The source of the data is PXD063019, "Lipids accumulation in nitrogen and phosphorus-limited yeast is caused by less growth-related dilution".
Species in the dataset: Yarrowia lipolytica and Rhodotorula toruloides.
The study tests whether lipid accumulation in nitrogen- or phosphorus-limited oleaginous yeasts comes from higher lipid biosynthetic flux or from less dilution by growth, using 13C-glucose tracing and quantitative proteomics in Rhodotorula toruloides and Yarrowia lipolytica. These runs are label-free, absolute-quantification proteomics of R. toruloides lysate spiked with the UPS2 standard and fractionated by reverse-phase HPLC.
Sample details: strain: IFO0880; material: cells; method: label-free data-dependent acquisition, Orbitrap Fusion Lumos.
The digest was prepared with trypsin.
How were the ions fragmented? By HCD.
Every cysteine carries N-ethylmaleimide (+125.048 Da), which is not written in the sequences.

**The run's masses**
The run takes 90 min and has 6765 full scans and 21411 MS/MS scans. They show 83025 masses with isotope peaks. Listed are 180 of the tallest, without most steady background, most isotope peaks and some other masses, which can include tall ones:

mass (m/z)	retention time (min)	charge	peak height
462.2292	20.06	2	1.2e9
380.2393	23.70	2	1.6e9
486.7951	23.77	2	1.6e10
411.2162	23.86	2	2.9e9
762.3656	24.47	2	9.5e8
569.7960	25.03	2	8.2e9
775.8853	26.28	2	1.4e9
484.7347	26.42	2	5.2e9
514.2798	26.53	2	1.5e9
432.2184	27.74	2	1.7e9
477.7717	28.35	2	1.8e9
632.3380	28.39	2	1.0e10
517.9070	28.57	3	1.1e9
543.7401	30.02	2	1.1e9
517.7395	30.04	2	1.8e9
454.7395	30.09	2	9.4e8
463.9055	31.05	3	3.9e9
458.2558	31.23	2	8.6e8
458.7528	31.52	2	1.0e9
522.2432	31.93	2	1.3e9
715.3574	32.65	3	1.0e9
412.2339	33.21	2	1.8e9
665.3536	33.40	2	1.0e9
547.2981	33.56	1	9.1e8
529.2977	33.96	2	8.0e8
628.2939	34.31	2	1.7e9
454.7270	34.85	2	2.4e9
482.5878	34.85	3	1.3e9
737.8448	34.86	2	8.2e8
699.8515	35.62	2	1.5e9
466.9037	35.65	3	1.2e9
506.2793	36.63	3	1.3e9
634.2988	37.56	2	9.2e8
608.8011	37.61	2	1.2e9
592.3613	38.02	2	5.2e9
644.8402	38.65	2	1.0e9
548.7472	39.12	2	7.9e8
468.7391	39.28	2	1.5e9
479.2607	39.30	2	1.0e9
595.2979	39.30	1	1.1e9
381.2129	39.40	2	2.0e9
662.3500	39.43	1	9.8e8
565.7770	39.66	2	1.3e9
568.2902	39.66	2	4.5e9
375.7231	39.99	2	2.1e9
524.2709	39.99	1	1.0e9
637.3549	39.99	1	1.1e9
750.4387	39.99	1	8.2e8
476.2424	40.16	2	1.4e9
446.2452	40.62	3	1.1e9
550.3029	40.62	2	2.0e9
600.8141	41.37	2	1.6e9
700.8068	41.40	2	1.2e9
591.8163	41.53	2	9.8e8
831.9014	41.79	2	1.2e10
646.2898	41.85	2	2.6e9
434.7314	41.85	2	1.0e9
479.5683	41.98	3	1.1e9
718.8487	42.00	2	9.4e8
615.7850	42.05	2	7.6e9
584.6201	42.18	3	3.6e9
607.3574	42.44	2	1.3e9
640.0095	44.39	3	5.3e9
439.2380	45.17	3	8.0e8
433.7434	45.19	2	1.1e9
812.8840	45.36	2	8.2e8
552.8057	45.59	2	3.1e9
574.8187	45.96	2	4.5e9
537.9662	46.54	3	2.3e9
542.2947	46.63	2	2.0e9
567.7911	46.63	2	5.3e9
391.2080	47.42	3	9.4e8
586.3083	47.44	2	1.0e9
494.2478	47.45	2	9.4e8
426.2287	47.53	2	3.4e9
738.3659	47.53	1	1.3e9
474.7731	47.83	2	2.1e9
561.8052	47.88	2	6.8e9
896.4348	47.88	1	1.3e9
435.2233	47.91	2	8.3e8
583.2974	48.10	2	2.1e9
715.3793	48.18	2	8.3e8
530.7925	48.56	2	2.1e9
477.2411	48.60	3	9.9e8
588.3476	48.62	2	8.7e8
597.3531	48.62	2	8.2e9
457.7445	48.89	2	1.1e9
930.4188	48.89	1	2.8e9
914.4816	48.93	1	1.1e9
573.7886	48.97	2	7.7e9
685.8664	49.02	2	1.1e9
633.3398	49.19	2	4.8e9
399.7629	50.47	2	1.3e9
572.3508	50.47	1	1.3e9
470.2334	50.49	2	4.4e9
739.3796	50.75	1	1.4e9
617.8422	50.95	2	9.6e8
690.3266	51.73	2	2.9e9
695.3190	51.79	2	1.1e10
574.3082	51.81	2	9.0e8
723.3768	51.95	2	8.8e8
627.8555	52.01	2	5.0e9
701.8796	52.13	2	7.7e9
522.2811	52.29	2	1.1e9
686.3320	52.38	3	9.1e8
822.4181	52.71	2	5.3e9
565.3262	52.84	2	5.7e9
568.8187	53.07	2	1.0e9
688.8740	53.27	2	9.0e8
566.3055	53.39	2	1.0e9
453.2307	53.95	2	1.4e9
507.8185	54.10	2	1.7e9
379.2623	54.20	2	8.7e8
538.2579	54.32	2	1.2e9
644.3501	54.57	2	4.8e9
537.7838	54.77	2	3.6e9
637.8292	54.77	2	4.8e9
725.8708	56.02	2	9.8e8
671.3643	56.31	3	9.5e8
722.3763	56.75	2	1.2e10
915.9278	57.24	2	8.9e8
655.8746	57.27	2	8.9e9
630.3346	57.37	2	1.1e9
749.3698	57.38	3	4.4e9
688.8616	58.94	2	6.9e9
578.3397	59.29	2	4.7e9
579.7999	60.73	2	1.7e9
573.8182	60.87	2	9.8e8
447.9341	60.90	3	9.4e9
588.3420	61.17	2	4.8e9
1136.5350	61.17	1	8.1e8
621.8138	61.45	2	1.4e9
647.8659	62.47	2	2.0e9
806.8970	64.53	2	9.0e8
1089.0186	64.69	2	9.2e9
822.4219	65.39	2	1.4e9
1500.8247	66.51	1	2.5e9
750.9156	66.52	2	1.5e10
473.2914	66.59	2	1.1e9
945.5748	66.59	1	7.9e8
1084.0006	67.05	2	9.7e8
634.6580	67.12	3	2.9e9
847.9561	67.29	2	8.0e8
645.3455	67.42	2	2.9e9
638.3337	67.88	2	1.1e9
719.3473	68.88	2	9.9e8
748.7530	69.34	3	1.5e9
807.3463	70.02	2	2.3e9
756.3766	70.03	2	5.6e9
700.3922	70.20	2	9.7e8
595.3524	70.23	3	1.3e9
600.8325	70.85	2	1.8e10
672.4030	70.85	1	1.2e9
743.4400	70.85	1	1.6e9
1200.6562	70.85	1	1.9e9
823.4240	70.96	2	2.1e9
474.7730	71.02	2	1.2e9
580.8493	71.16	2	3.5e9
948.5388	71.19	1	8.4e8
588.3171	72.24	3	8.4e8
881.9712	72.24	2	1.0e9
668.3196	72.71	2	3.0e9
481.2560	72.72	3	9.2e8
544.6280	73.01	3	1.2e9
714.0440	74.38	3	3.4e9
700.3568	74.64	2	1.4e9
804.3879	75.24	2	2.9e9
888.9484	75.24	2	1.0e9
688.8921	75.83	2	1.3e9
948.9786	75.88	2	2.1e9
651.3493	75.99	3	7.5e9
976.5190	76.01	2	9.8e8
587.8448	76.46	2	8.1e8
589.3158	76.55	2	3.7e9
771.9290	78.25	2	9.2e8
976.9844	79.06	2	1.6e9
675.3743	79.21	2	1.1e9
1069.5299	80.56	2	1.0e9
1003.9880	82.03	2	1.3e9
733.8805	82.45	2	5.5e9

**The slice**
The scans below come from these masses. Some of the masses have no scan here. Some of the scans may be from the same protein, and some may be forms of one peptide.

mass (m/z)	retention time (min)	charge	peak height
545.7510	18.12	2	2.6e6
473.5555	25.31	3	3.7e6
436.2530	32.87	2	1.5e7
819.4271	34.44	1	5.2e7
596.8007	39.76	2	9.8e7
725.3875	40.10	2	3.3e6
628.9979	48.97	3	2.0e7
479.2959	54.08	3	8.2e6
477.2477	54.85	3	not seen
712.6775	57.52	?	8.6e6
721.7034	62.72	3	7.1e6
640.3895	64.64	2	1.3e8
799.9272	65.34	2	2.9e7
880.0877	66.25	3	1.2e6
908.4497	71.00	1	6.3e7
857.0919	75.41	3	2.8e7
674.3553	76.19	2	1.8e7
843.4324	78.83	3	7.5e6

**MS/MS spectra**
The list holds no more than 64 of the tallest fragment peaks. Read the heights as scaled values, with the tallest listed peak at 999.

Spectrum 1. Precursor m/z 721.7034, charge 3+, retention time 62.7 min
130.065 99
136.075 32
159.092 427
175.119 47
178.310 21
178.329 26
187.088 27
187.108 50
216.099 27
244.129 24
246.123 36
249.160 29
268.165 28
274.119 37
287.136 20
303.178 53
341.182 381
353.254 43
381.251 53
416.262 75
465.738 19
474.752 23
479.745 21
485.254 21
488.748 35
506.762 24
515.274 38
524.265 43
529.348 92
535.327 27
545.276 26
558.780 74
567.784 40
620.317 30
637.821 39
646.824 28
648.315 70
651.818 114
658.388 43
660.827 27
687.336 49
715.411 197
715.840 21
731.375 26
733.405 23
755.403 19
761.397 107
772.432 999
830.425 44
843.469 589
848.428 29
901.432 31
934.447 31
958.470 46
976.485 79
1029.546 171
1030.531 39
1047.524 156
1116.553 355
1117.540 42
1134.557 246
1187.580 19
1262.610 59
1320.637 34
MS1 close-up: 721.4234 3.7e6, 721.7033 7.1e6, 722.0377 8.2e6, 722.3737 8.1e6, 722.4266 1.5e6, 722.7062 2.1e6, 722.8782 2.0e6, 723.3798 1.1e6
Proposed peptide: LYAHYISQASWAGGEIIQR
Posterior probability: 99%
From: dipeptidyl-peptidase III (FGENESH: predicted gene_18.100, A0A0K3CRE9)
Matched peaks: {"imm Y": 136.08, "imm W": 159.09, "y1": 175.12, "int(SQ)": 216.10, "int(SW-28)": 246.12, "a2": 249.16, "int(SW)": 274.12, "int(SQA)": 287.14, "y2": 303.18, "y3": 416.26, "b8-18(2+)": 479.75, "b4": 485.25, "b8(2+)": 488.75, "y9-17(2+)": 506.76, "y9(2+)": 515.27, "b9(2+)": 524.27, "y4": 529.35, "b10-18(2+)": 558.78, "b10(2+)": 567.78, "a5": 620.32, "b5": 648.32, "b11-18(2+)": 651.82, "y5": 658.39, "b11(2+)": 660.83, "b12-18(2+)": 687.34, "y6": 715.41, "b13-18(2+)": 715.84, "a6": 733.41, "y7-17": 755.40, "b6": 761.40, "y7": 772.43, "b7-18": 830.43, "y8": 843.47, "b7": 848.43, "b8-18": 958.47, "b8": 976.49, "y9": 1029.55, "b9": 1047.52, "b10-18": 1116.55, "b10-17": 1117.54, "b10": 1134.56, "b11": 1320.64}

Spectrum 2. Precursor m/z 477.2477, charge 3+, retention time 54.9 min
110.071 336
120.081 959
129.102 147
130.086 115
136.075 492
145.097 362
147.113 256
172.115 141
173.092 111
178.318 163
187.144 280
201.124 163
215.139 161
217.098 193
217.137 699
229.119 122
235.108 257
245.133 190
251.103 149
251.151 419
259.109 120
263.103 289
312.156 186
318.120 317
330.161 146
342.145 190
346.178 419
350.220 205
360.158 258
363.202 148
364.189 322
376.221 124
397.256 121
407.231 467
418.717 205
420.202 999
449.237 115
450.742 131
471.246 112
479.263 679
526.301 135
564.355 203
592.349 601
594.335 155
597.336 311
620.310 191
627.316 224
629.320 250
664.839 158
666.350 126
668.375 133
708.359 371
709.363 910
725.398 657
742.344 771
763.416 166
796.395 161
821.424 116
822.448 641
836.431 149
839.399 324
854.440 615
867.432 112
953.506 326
Proposed peptide: FDTLVQ[Deamidated]GAAEHLK
Posterior probability: 99%
From: dipeptidyl-peptidase III (FGENESH: predicted gene_18.100, A0A0K3CRE9)
Matched peaks: {"imm H": 110.07, "imm F": 120.08, "y1-18": 129.10, "y1-17": 130.09, "y1": 147.11, "a2": 235.11, "b2": 263.10, "y7(2+)": 363.20, "y3": 397.26, "y8-18(2+)": 418.72, "p-18(3+)": 471.25, "y4": 526.30, "y5": 597.34, "y6": 668.38, "y7": 725.40, "y8-18": 836.43, "y8": 854.44, "y9": 953.51}

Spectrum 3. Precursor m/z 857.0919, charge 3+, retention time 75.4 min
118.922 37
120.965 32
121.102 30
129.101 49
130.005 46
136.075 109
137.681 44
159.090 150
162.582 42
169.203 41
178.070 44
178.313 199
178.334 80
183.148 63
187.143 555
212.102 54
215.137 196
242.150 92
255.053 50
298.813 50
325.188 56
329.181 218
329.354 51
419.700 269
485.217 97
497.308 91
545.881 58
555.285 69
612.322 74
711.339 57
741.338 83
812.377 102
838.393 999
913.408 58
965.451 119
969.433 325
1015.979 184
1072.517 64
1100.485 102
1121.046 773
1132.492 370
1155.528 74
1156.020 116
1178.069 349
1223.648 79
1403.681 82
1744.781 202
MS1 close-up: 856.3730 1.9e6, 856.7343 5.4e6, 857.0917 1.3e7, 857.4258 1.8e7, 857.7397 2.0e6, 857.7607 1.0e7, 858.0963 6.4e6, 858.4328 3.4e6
Proposed peptide: TINPLTGKPIESWYMPGETYGSK
Posterior probability: 99%
From: dipeptidyl-peptidase III (FGENESH: predicted gene_18.100, A0A0K3CRE9)
Matched peaks: {"y1-18": 129.10, "imm Y": 136.08, "imm W": 159.09, "a2": 187.14, "int(NP)": 212.10, "b2": 215.14, "int(INP)": 325.19, "b3": 329.18, "y8(2+)": 419.70, "y9(2+)": 485.22, "int(PLTGK)": 497.31, "y7": 741.34, "y8": 838.39, "y17(2+)": 965.45, "y9": 969.43, "y18(2+)": 1015.98, "y19(2+)": 1072.52, "y20(2+)": 1121.05, "y10": 1132.49, "y21(2+)": 1178.07, "y15": 1744.78}

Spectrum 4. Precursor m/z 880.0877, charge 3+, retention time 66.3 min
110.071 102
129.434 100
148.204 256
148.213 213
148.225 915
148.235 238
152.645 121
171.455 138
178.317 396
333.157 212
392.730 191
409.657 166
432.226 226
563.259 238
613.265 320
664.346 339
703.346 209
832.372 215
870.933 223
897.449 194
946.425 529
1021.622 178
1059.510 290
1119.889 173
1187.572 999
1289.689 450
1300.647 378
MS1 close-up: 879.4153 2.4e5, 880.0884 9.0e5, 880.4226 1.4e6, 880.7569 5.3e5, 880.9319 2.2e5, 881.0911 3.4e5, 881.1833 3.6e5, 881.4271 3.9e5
Proposed peptide: no confident match

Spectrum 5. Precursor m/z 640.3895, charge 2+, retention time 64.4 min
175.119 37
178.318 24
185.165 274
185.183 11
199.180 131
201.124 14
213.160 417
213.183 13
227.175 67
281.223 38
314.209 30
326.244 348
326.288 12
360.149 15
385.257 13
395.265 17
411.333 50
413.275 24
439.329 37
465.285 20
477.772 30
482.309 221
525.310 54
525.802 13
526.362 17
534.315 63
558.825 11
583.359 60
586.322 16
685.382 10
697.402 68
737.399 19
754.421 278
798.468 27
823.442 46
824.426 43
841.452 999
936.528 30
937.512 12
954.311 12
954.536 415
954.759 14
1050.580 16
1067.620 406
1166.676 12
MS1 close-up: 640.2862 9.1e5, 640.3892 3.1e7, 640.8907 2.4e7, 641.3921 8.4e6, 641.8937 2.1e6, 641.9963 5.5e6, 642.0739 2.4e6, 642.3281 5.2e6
Proposed peptide: LVLISGNTPPLR
Posterior probability: 99%
From: 60S ribosomal protein L30 (AAT19DRAFT_8647, A0A2T0AHU8)
Matched peaks: {"y1": 175.12, "a2": 185.17, "int(LI-28)": 199.18, "int(IS)": 201.12, "b2": 213.16, "int(LI)": 227.18, "int(LIS)": 314.21, "b3": 326.24, "int(SGNT)": 360.15, "y3": 385.26, "a4": 411.33, "int(VLIS)": 413.28, "b4": 439.33, "y4-17": 465.29, "y9(2+)": 477.77, "y4": 482.31, "y10-18(2+)": 525.31, "y10-17(2+)": 525.80, "b5": 526.36, "y10(2+)": 534.32, "y5": 583.36, "y6": 697.40, "y7-17": 737.40, "y7": 754.42, "b8": 798.47, "y8-18": 823.44, "y8-17": 824.43, "y8": 841.45, "y9-18": 936.53, "y9-17": 937.51, "y9": 954.54, "y10": 1067.62}

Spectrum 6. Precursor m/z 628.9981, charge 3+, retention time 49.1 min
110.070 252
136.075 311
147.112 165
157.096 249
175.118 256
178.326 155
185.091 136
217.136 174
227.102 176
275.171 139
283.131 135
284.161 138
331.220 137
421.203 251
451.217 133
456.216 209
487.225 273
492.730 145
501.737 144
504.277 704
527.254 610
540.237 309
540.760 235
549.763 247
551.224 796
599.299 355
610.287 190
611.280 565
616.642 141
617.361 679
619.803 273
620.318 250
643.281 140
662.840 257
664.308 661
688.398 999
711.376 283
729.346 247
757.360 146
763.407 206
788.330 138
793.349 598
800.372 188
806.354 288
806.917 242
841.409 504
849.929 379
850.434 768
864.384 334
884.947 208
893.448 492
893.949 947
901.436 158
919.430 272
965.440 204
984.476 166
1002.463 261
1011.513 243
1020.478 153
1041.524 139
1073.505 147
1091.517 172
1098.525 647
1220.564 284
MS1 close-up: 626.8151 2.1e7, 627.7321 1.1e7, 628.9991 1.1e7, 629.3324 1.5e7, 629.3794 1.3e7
Proposed peptide: TPVHLYQ[Deamidated]GSNVALGTAAGK
Posterior probability: 75%
Competing matches: TPVHLYQGSN[Deamidated]VALGTAAGK (10%); something unlisted (15%)
Positional isomers that this scan does not fully resolve.
From: 60S ribosomal protein L30 (AAT19DRAFT_8647, A0A2T0AHU8)
Matched peaks (top candidate): {"imm H": 110.07, "imm Y": 136.08, "y1": 147.11, "y3": 275.17, "y6": 504.28, "b10-18(2+)": 540.76, "b10(2+)": 549.76, "b11(2+)": 599.30, "y7": 617.36, "y8": 688.40, "b6": 711.38, "b9": 984.48, "b10": 1098.53}

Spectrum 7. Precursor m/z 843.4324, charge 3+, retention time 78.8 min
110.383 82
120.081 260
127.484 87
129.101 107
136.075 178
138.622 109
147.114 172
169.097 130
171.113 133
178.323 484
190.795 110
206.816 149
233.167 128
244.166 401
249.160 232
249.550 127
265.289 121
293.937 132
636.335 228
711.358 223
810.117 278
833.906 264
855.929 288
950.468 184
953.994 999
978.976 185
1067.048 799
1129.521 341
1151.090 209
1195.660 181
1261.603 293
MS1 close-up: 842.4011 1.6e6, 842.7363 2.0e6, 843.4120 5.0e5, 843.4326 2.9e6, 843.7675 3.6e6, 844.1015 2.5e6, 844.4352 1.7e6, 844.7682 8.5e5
Proposed peptide: unidentified

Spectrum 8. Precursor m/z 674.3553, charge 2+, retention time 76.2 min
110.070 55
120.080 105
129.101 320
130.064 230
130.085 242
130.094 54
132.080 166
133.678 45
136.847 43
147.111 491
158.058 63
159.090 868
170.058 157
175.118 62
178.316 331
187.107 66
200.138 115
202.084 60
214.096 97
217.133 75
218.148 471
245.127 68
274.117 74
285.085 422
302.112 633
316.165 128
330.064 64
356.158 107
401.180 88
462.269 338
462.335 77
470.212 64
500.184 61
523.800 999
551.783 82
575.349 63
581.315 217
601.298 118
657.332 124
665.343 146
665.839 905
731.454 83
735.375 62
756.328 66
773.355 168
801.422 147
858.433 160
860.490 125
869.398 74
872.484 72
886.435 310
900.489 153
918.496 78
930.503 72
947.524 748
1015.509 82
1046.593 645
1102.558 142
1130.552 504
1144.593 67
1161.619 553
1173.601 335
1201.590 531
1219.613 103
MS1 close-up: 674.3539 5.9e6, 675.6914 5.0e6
Proposed peptide: WDVSERLPFAK
Posterior probability: 99%
From: Ste24 endopeptidase (FGENESH: predicted gene_9.482, A0A0K3CLG8)
Matched peaks: {"imm F": 120.08, "y1-18": 129.10, "y1-17": 130.09, "y1": 147.11, "imm W": 159.09, "int(VS)": 187.11, "y2-18": 200.14, "int(PF-28)": 217.13, "y2": 218.15, "int(PF)": 245.13, "a2": 274.12, "b2": 302.11, "int(PFA)": 316.17, "b3": 401.18, "y4": 462.27, "y9(2+)": 523.80, "y5": 575.35, "y10(2+)": 581.32, "b10(2+)": 601.30, "p-18(2+)": 665.34, "p-17(2+)": 665.84, "y6": 731.45, "b6-17": 756.33, "b6": 773.36, "y7": 860.49, "b7-17": 869.40, "b7": 886.44, "y8-17": 930.50, "y8": 947.52, "y9": 1046.59, "a9": 1102.56, "b9": 1130.55, "y10-17": 1144.59, "y10": 1161.62, "a10": 1173.60, "b10": 1201.59}

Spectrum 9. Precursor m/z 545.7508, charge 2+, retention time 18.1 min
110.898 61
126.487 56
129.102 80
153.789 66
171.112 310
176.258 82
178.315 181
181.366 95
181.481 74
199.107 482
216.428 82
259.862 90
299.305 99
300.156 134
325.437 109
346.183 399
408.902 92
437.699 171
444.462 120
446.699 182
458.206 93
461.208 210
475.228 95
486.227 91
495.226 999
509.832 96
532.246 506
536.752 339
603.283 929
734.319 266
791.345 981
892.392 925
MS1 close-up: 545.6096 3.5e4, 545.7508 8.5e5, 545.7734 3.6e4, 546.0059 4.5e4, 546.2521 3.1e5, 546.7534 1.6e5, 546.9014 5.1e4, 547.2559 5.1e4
Proposed peptide: TPTGMAADGGGR
Posterior probability: 99%
From: Complexed with Cdc5 protein Cwf19 (FGENESH: predicted gene_15.24, A0A0K3CQB7)
Matched peaks: {"a2": 171.11, "b2": 199.11, "b3": 300.16, "y4": 346.18, "y10(2+)": 446.70, "int(PTGMA)": 458.21, "y5": 461.21, "y11(2+)": 495.23, "y6": 532.25, "y7": 603.28, "y8": 734.32, "y9": 791.35, "y10": 892.39}

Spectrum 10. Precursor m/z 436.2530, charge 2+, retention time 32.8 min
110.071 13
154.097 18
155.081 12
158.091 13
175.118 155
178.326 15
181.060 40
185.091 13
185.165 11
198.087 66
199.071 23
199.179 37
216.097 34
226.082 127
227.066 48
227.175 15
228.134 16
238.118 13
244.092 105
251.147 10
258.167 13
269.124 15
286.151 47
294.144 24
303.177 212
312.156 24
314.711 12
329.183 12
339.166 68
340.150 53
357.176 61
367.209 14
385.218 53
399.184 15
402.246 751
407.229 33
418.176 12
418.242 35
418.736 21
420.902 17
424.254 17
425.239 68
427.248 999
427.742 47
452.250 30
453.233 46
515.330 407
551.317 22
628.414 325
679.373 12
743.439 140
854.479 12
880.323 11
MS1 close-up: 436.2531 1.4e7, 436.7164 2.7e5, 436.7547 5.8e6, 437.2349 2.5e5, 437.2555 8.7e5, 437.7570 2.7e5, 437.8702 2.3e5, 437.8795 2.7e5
Proposed peptide: QDLIVQR
Posterior probability: 99%
From: BY PROTMAP: gi|472583513|gb|EMS21146.1| nuclear export factor [Rhodosporidium toruloides NP11] gi|647396875|emb|CDR39524.1| RHTO0S04e06040g1_1 [Rhodosporidium toruloides] (FGENESH: predicted gene_1.251, A0A0K3C7G2)
Matched peaks: {"y1-17": 158.09, "y1": 175.12, "int(LI-28)": 199.18, "a2": 216.10, "b2-18": 226.08, "b2-17": 227.07, "int(LI)": 227.18, "int(VQ)": 228.13, "b2": 244.09, "y4(2+)": 258.17, "y2-17": 286.15, "y2": 303.18, "y5(2+)": 314.71, "a3": 329.18, "b3-18": 339.17, "b3-17": 340.15, "b3": 357.18, "y3-17": 385.22, "y3": 402.25, "p-18(2+)": 427.25, "p-17(2+)": 427.74, "b4-18": 452.25, "b4-17": 453.23, "y4": 515.33, "b5-18": 551.32, "y5": 628.41, "b6-18": 679.37, "y6": 743.44}

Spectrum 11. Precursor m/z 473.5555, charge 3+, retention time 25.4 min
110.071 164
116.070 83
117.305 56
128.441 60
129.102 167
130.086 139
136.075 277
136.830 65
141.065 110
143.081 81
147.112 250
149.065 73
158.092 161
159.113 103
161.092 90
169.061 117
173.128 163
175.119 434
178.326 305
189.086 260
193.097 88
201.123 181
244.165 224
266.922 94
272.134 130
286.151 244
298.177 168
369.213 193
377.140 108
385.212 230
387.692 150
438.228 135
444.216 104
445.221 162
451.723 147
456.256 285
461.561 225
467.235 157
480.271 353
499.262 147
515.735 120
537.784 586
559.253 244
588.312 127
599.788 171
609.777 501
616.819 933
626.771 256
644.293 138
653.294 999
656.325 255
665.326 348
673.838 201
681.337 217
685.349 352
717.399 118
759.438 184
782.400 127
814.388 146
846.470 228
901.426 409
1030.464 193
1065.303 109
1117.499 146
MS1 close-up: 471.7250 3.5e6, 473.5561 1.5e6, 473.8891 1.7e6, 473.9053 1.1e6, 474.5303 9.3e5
Proposed peptide: ISTSESEWSQHK
Posterior probability: 99%
From: Complexed with Cdc5 protein Cwf19 (FGENESH: predicted gene_15.24, A0A0K3CQB7)
Matched peaks: {"imm H": 110.07, "y1-18": 129.10, "y1-17": 130.09, "y1": 147.11, "a2": 173.13, "b2": 201.12, "y4": 499.26, "y8(2+)": 515.74, "y9(2+)": 559.25, "y10(2+)": 609.78, "y11-18(2+)": 644.29, "y11(2+)": 653.29, "y5": 685.35, "y6": 814.39, "y7": 901.43, "y8": 1030.46, "y9": 1117.50}

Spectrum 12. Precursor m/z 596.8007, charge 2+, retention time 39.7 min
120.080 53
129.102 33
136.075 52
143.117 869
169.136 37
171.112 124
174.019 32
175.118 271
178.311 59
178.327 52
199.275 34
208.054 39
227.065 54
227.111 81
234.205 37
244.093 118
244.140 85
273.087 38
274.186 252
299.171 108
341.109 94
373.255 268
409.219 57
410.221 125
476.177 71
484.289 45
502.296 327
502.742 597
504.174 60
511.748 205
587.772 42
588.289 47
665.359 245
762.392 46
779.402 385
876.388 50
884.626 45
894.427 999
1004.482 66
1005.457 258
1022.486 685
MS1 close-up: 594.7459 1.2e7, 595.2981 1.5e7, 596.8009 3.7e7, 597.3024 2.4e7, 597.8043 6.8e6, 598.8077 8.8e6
Proposed peptide: GLQDVYINDR
Posterior probability: 90%
From: Pre-mRNA-processing protein 45 (FGENESH: predicted gene_11.18, A0A0K3CR27)
Matched peaks: {"imm Y": 136.08, "a2": 143.12, "b2": 171.11, "y1": 175.12, "int(QD)": 244.09, "b3": 299.17, "y8-18(2+)": 502.74, "y8(2+)": 511.75, "p-17(2+)": 588.29, "y6": 779.40, "y7": 894.43, "y8-18": 1004.48, "y8-17": 1005.46, "y8": 1022.49}

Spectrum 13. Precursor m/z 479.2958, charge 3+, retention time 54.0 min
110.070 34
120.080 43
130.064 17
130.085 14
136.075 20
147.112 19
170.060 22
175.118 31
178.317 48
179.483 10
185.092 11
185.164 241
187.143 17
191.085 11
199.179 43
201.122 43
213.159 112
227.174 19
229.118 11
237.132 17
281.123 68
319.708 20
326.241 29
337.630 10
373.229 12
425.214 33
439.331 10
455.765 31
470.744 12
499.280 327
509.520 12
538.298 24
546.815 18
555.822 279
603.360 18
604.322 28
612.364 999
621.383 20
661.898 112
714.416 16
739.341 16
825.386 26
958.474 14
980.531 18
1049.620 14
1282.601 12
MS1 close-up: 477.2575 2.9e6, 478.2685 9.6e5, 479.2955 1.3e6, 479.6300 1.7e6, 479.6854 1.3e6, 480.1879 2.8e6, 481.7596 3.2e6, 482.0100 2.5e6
Against scan 5, the neutral mass is about 156.10 Da heavier. Recurring here: scan 5's b2, b3, b4 and y1. Moved by the same mass, divided by the ion's charge: that scan's y9(2+) to 555.82 (y10(2+) here), y10(2+) to 612.36 (y11(2+) here).
Proposed peptide: LVLISGNTPPLRR
Posterior probability: 99%
From: 60S ribosomal protein L30 (AAT19DRAFT_8647, A0A2T0AHU8)
Matched peaks: {"y1": 175.12, "a2": 185.16, "int(LI-28)": 199.18, "int(IS)": 201.12, "b2": 213.16, "int(LI)": 227.17, "y5(2+)": 319.71, "b3": 326.24, "b4": 439.33, "y8(2+)": 455.77, "y9(2+)": 499.28, "y10-18(2+)": 546.82, "y10(2+)": 555.82, "y11-18(2+)": 603.36, "y11(2+)": 612.36, "y5-17": 621.38, "y12(2+)": 661.90, "y9-17": 980.53}

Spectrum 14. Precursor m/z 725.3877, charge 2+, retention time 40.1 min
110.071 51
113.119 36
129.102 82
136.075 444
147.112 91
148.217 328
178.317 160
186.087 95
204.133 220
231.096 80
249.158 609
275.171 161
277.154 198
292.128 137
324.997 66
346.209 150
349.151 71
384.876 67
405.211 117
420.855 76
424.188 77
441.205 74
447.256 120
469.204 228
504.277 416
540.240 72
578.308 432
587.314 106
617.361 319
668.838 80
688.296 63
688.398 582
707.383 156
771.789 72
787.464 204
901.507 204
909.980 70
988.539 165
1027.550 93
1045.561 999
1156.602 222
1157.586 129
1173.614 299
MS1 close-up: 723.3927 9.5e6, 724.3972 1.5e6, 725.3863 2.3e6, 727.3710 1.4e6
Proposed peptide: LYQGSNVALGTAAGK
Posterior probability: 99%
From: 60S ribosomal protein L30 (AAT19DRAFT_8647, A0A2T0AHU8)
Matched peaks: {"y1-18": 129.10, "imm Y": 136.08, "y1": 147.11, "int(QG)": 186.09, "y2": 204.13, "a2": 249.16, "y3": 275.17, "b2": 277.15, "int(YQ)": 292.13, "y4": 346.21, "int(YQG)": 349.15, "b3": 405.21, "y5": 447.26, "y6": 504.28, "y13-18(2+)": 578.31, "y13(2+)": 587.31, "y7": 617.36, "y14(2+)": 668.84, "y8": 688.40, "y9": 787.46, "y10": 901.51, "y11": 988.54, "y12-18": 1027.55, "y12": 1045.56, "y13-17": 1156.60, "b12-18": 1157.59, "y13": 1173.61}

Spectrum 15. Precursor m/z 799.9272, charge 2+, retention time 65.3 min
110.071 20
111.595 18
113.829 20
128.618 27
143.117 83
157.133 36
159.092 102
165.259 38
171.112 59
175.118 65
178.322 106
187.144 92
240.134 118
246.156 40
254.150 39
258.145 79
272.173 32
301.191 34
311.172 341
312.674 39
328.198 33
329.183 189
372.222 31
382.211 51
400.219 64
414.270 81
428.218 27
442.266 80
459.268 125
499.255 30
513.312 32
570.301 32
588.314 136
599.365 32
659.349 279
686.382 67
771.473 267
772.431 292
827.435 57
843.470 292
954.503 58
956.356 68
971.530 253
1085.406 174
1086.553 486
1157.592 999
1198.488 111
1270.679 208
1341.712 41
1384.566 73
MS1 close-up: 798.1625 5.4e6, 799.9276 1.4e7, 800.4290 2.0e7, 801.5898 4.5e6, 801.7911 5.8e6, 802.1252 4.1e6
Proposed peptide: GLSAIADQALAENVAR
Posterior probability: 99%
From: Proteophosphoglycan 5 (FGENESH: predicted gene_11.25, A0A0K3CL35)
Matched peaks: {"a2": 143.12, "b2": 171.11, "y1": 175.12, "b3-18": 240.13, "y2": 246.16, "b3": 258.15, "b4-18": 311.17, "y3-17": 328.20, "b4": 329.18, "a5": 414.27, "b5": 442.27, "y4": 459.27, "y5-18": 570.30, "y5": 588.31, "y6": 659.35, "y7": 772.43, "b9": 827.44, "y8": 843.47, "y9-17": 954.50, "y9": 971.53, "y10": 1086.55, "y11": 1157.59, "y12": 1270.68, "y13": 1341.71}

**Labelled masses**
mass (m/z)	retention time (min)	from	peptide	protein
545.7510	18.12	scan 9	TPTGMAADGGGR	Complexed with Cdc5 protein Cwf19 (A0A0K3CQB7)
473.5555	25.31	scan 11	ISTSESEWSQHK	Complexed with Cdc5 protein Cwf19 (A0A0K3CQB7)
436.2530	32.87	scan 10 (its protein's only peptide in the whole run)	QDLIVQR	BY PROTMAP: gi|472583513|gb|EMS21146.1| nuclear export factor [Rhodosporidium toruloides NP11] gi|647396875|emb|CDR39524.1| RHTO0S04e06040g1_1 [Rhodosporidium toruloides] (A0A0K3C7G2) (rests on one peptide)
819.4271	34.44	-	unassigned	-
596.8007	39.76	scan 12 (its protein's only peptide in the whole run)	GLQDVYINDR	Pre-mRNA-processing protein 45 (A0A0K3CR27) (rests on one peptide)
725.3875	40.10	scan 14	LYQGSNVALGTAAGK	60S ribosomal protein L30 (A0A2T0AHU8)
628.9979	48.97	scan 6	TPVHLYQ[Deamidated]GSNVALGTAAGK (site uncertain)	60S ribosomal protein L30 (A0A2T0AHU8)
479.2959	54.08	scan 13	LVLISGNTPPLRR	60S ribosomal protein L30 (A0A2T0AHU8)
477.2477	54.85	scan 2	FDTLVQ[Deamidated]GAAEHLK	dipeptidyl-peptidase III (A0A0K3CRE9)
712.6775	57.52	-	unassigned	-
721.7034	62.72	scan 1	LYAHYISQASWAGGEIIQR	dipeptidyl-peptidase III (A0A0K3CRE9)
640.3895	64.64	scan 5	LVLISGNTPPLR	60S ribosomal protein L30 (A0A2T0AHU8)
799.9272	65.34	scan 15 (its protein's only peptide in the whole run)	GLSAIADQALAENVAR	Proteophosphoglycan 5 (A0A0K3CL35) (rests on one peptide)
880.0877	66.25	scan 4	unassigned	-
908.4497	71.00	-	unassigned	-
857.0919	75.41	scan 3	TINPLTGKPIESWYMPGETYGSK	dipeptidyl-peptidase III (A0A0K3CRE9)
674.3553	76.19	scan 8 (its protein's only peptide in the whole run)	WDVSERLPFAK	Ste24 endopeptidase (A0A0K3CLG8) (rests on one peptide)
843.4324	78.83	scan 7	unassigned	-

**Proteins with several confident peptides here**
- Scans 1, 2 and 3: 3 peptides of dipeptidyl-peptidase III (FGENESH: predicted gene_18.100, A0A0K3CRE9). These scans cover residues 89-107, 393-405 and 562-584 of its 790 residues.
- Scans 5, 6, 13 and 14: 4 peptides of 60S ribosomal protein L30 (AAT19DRAFT_8647, A0A2T0AHU8). These scans cover residues 238-250 and 262-280 of its 302 residues.
- Scans 9 and 11: 2 peptides of Complexed with Cdc5 protein Cwf19 (FGENESH: predicted gene_15.24, A0A0K3CQB7). These scans cover residues 303-314 and 736-747 of its 872 residues.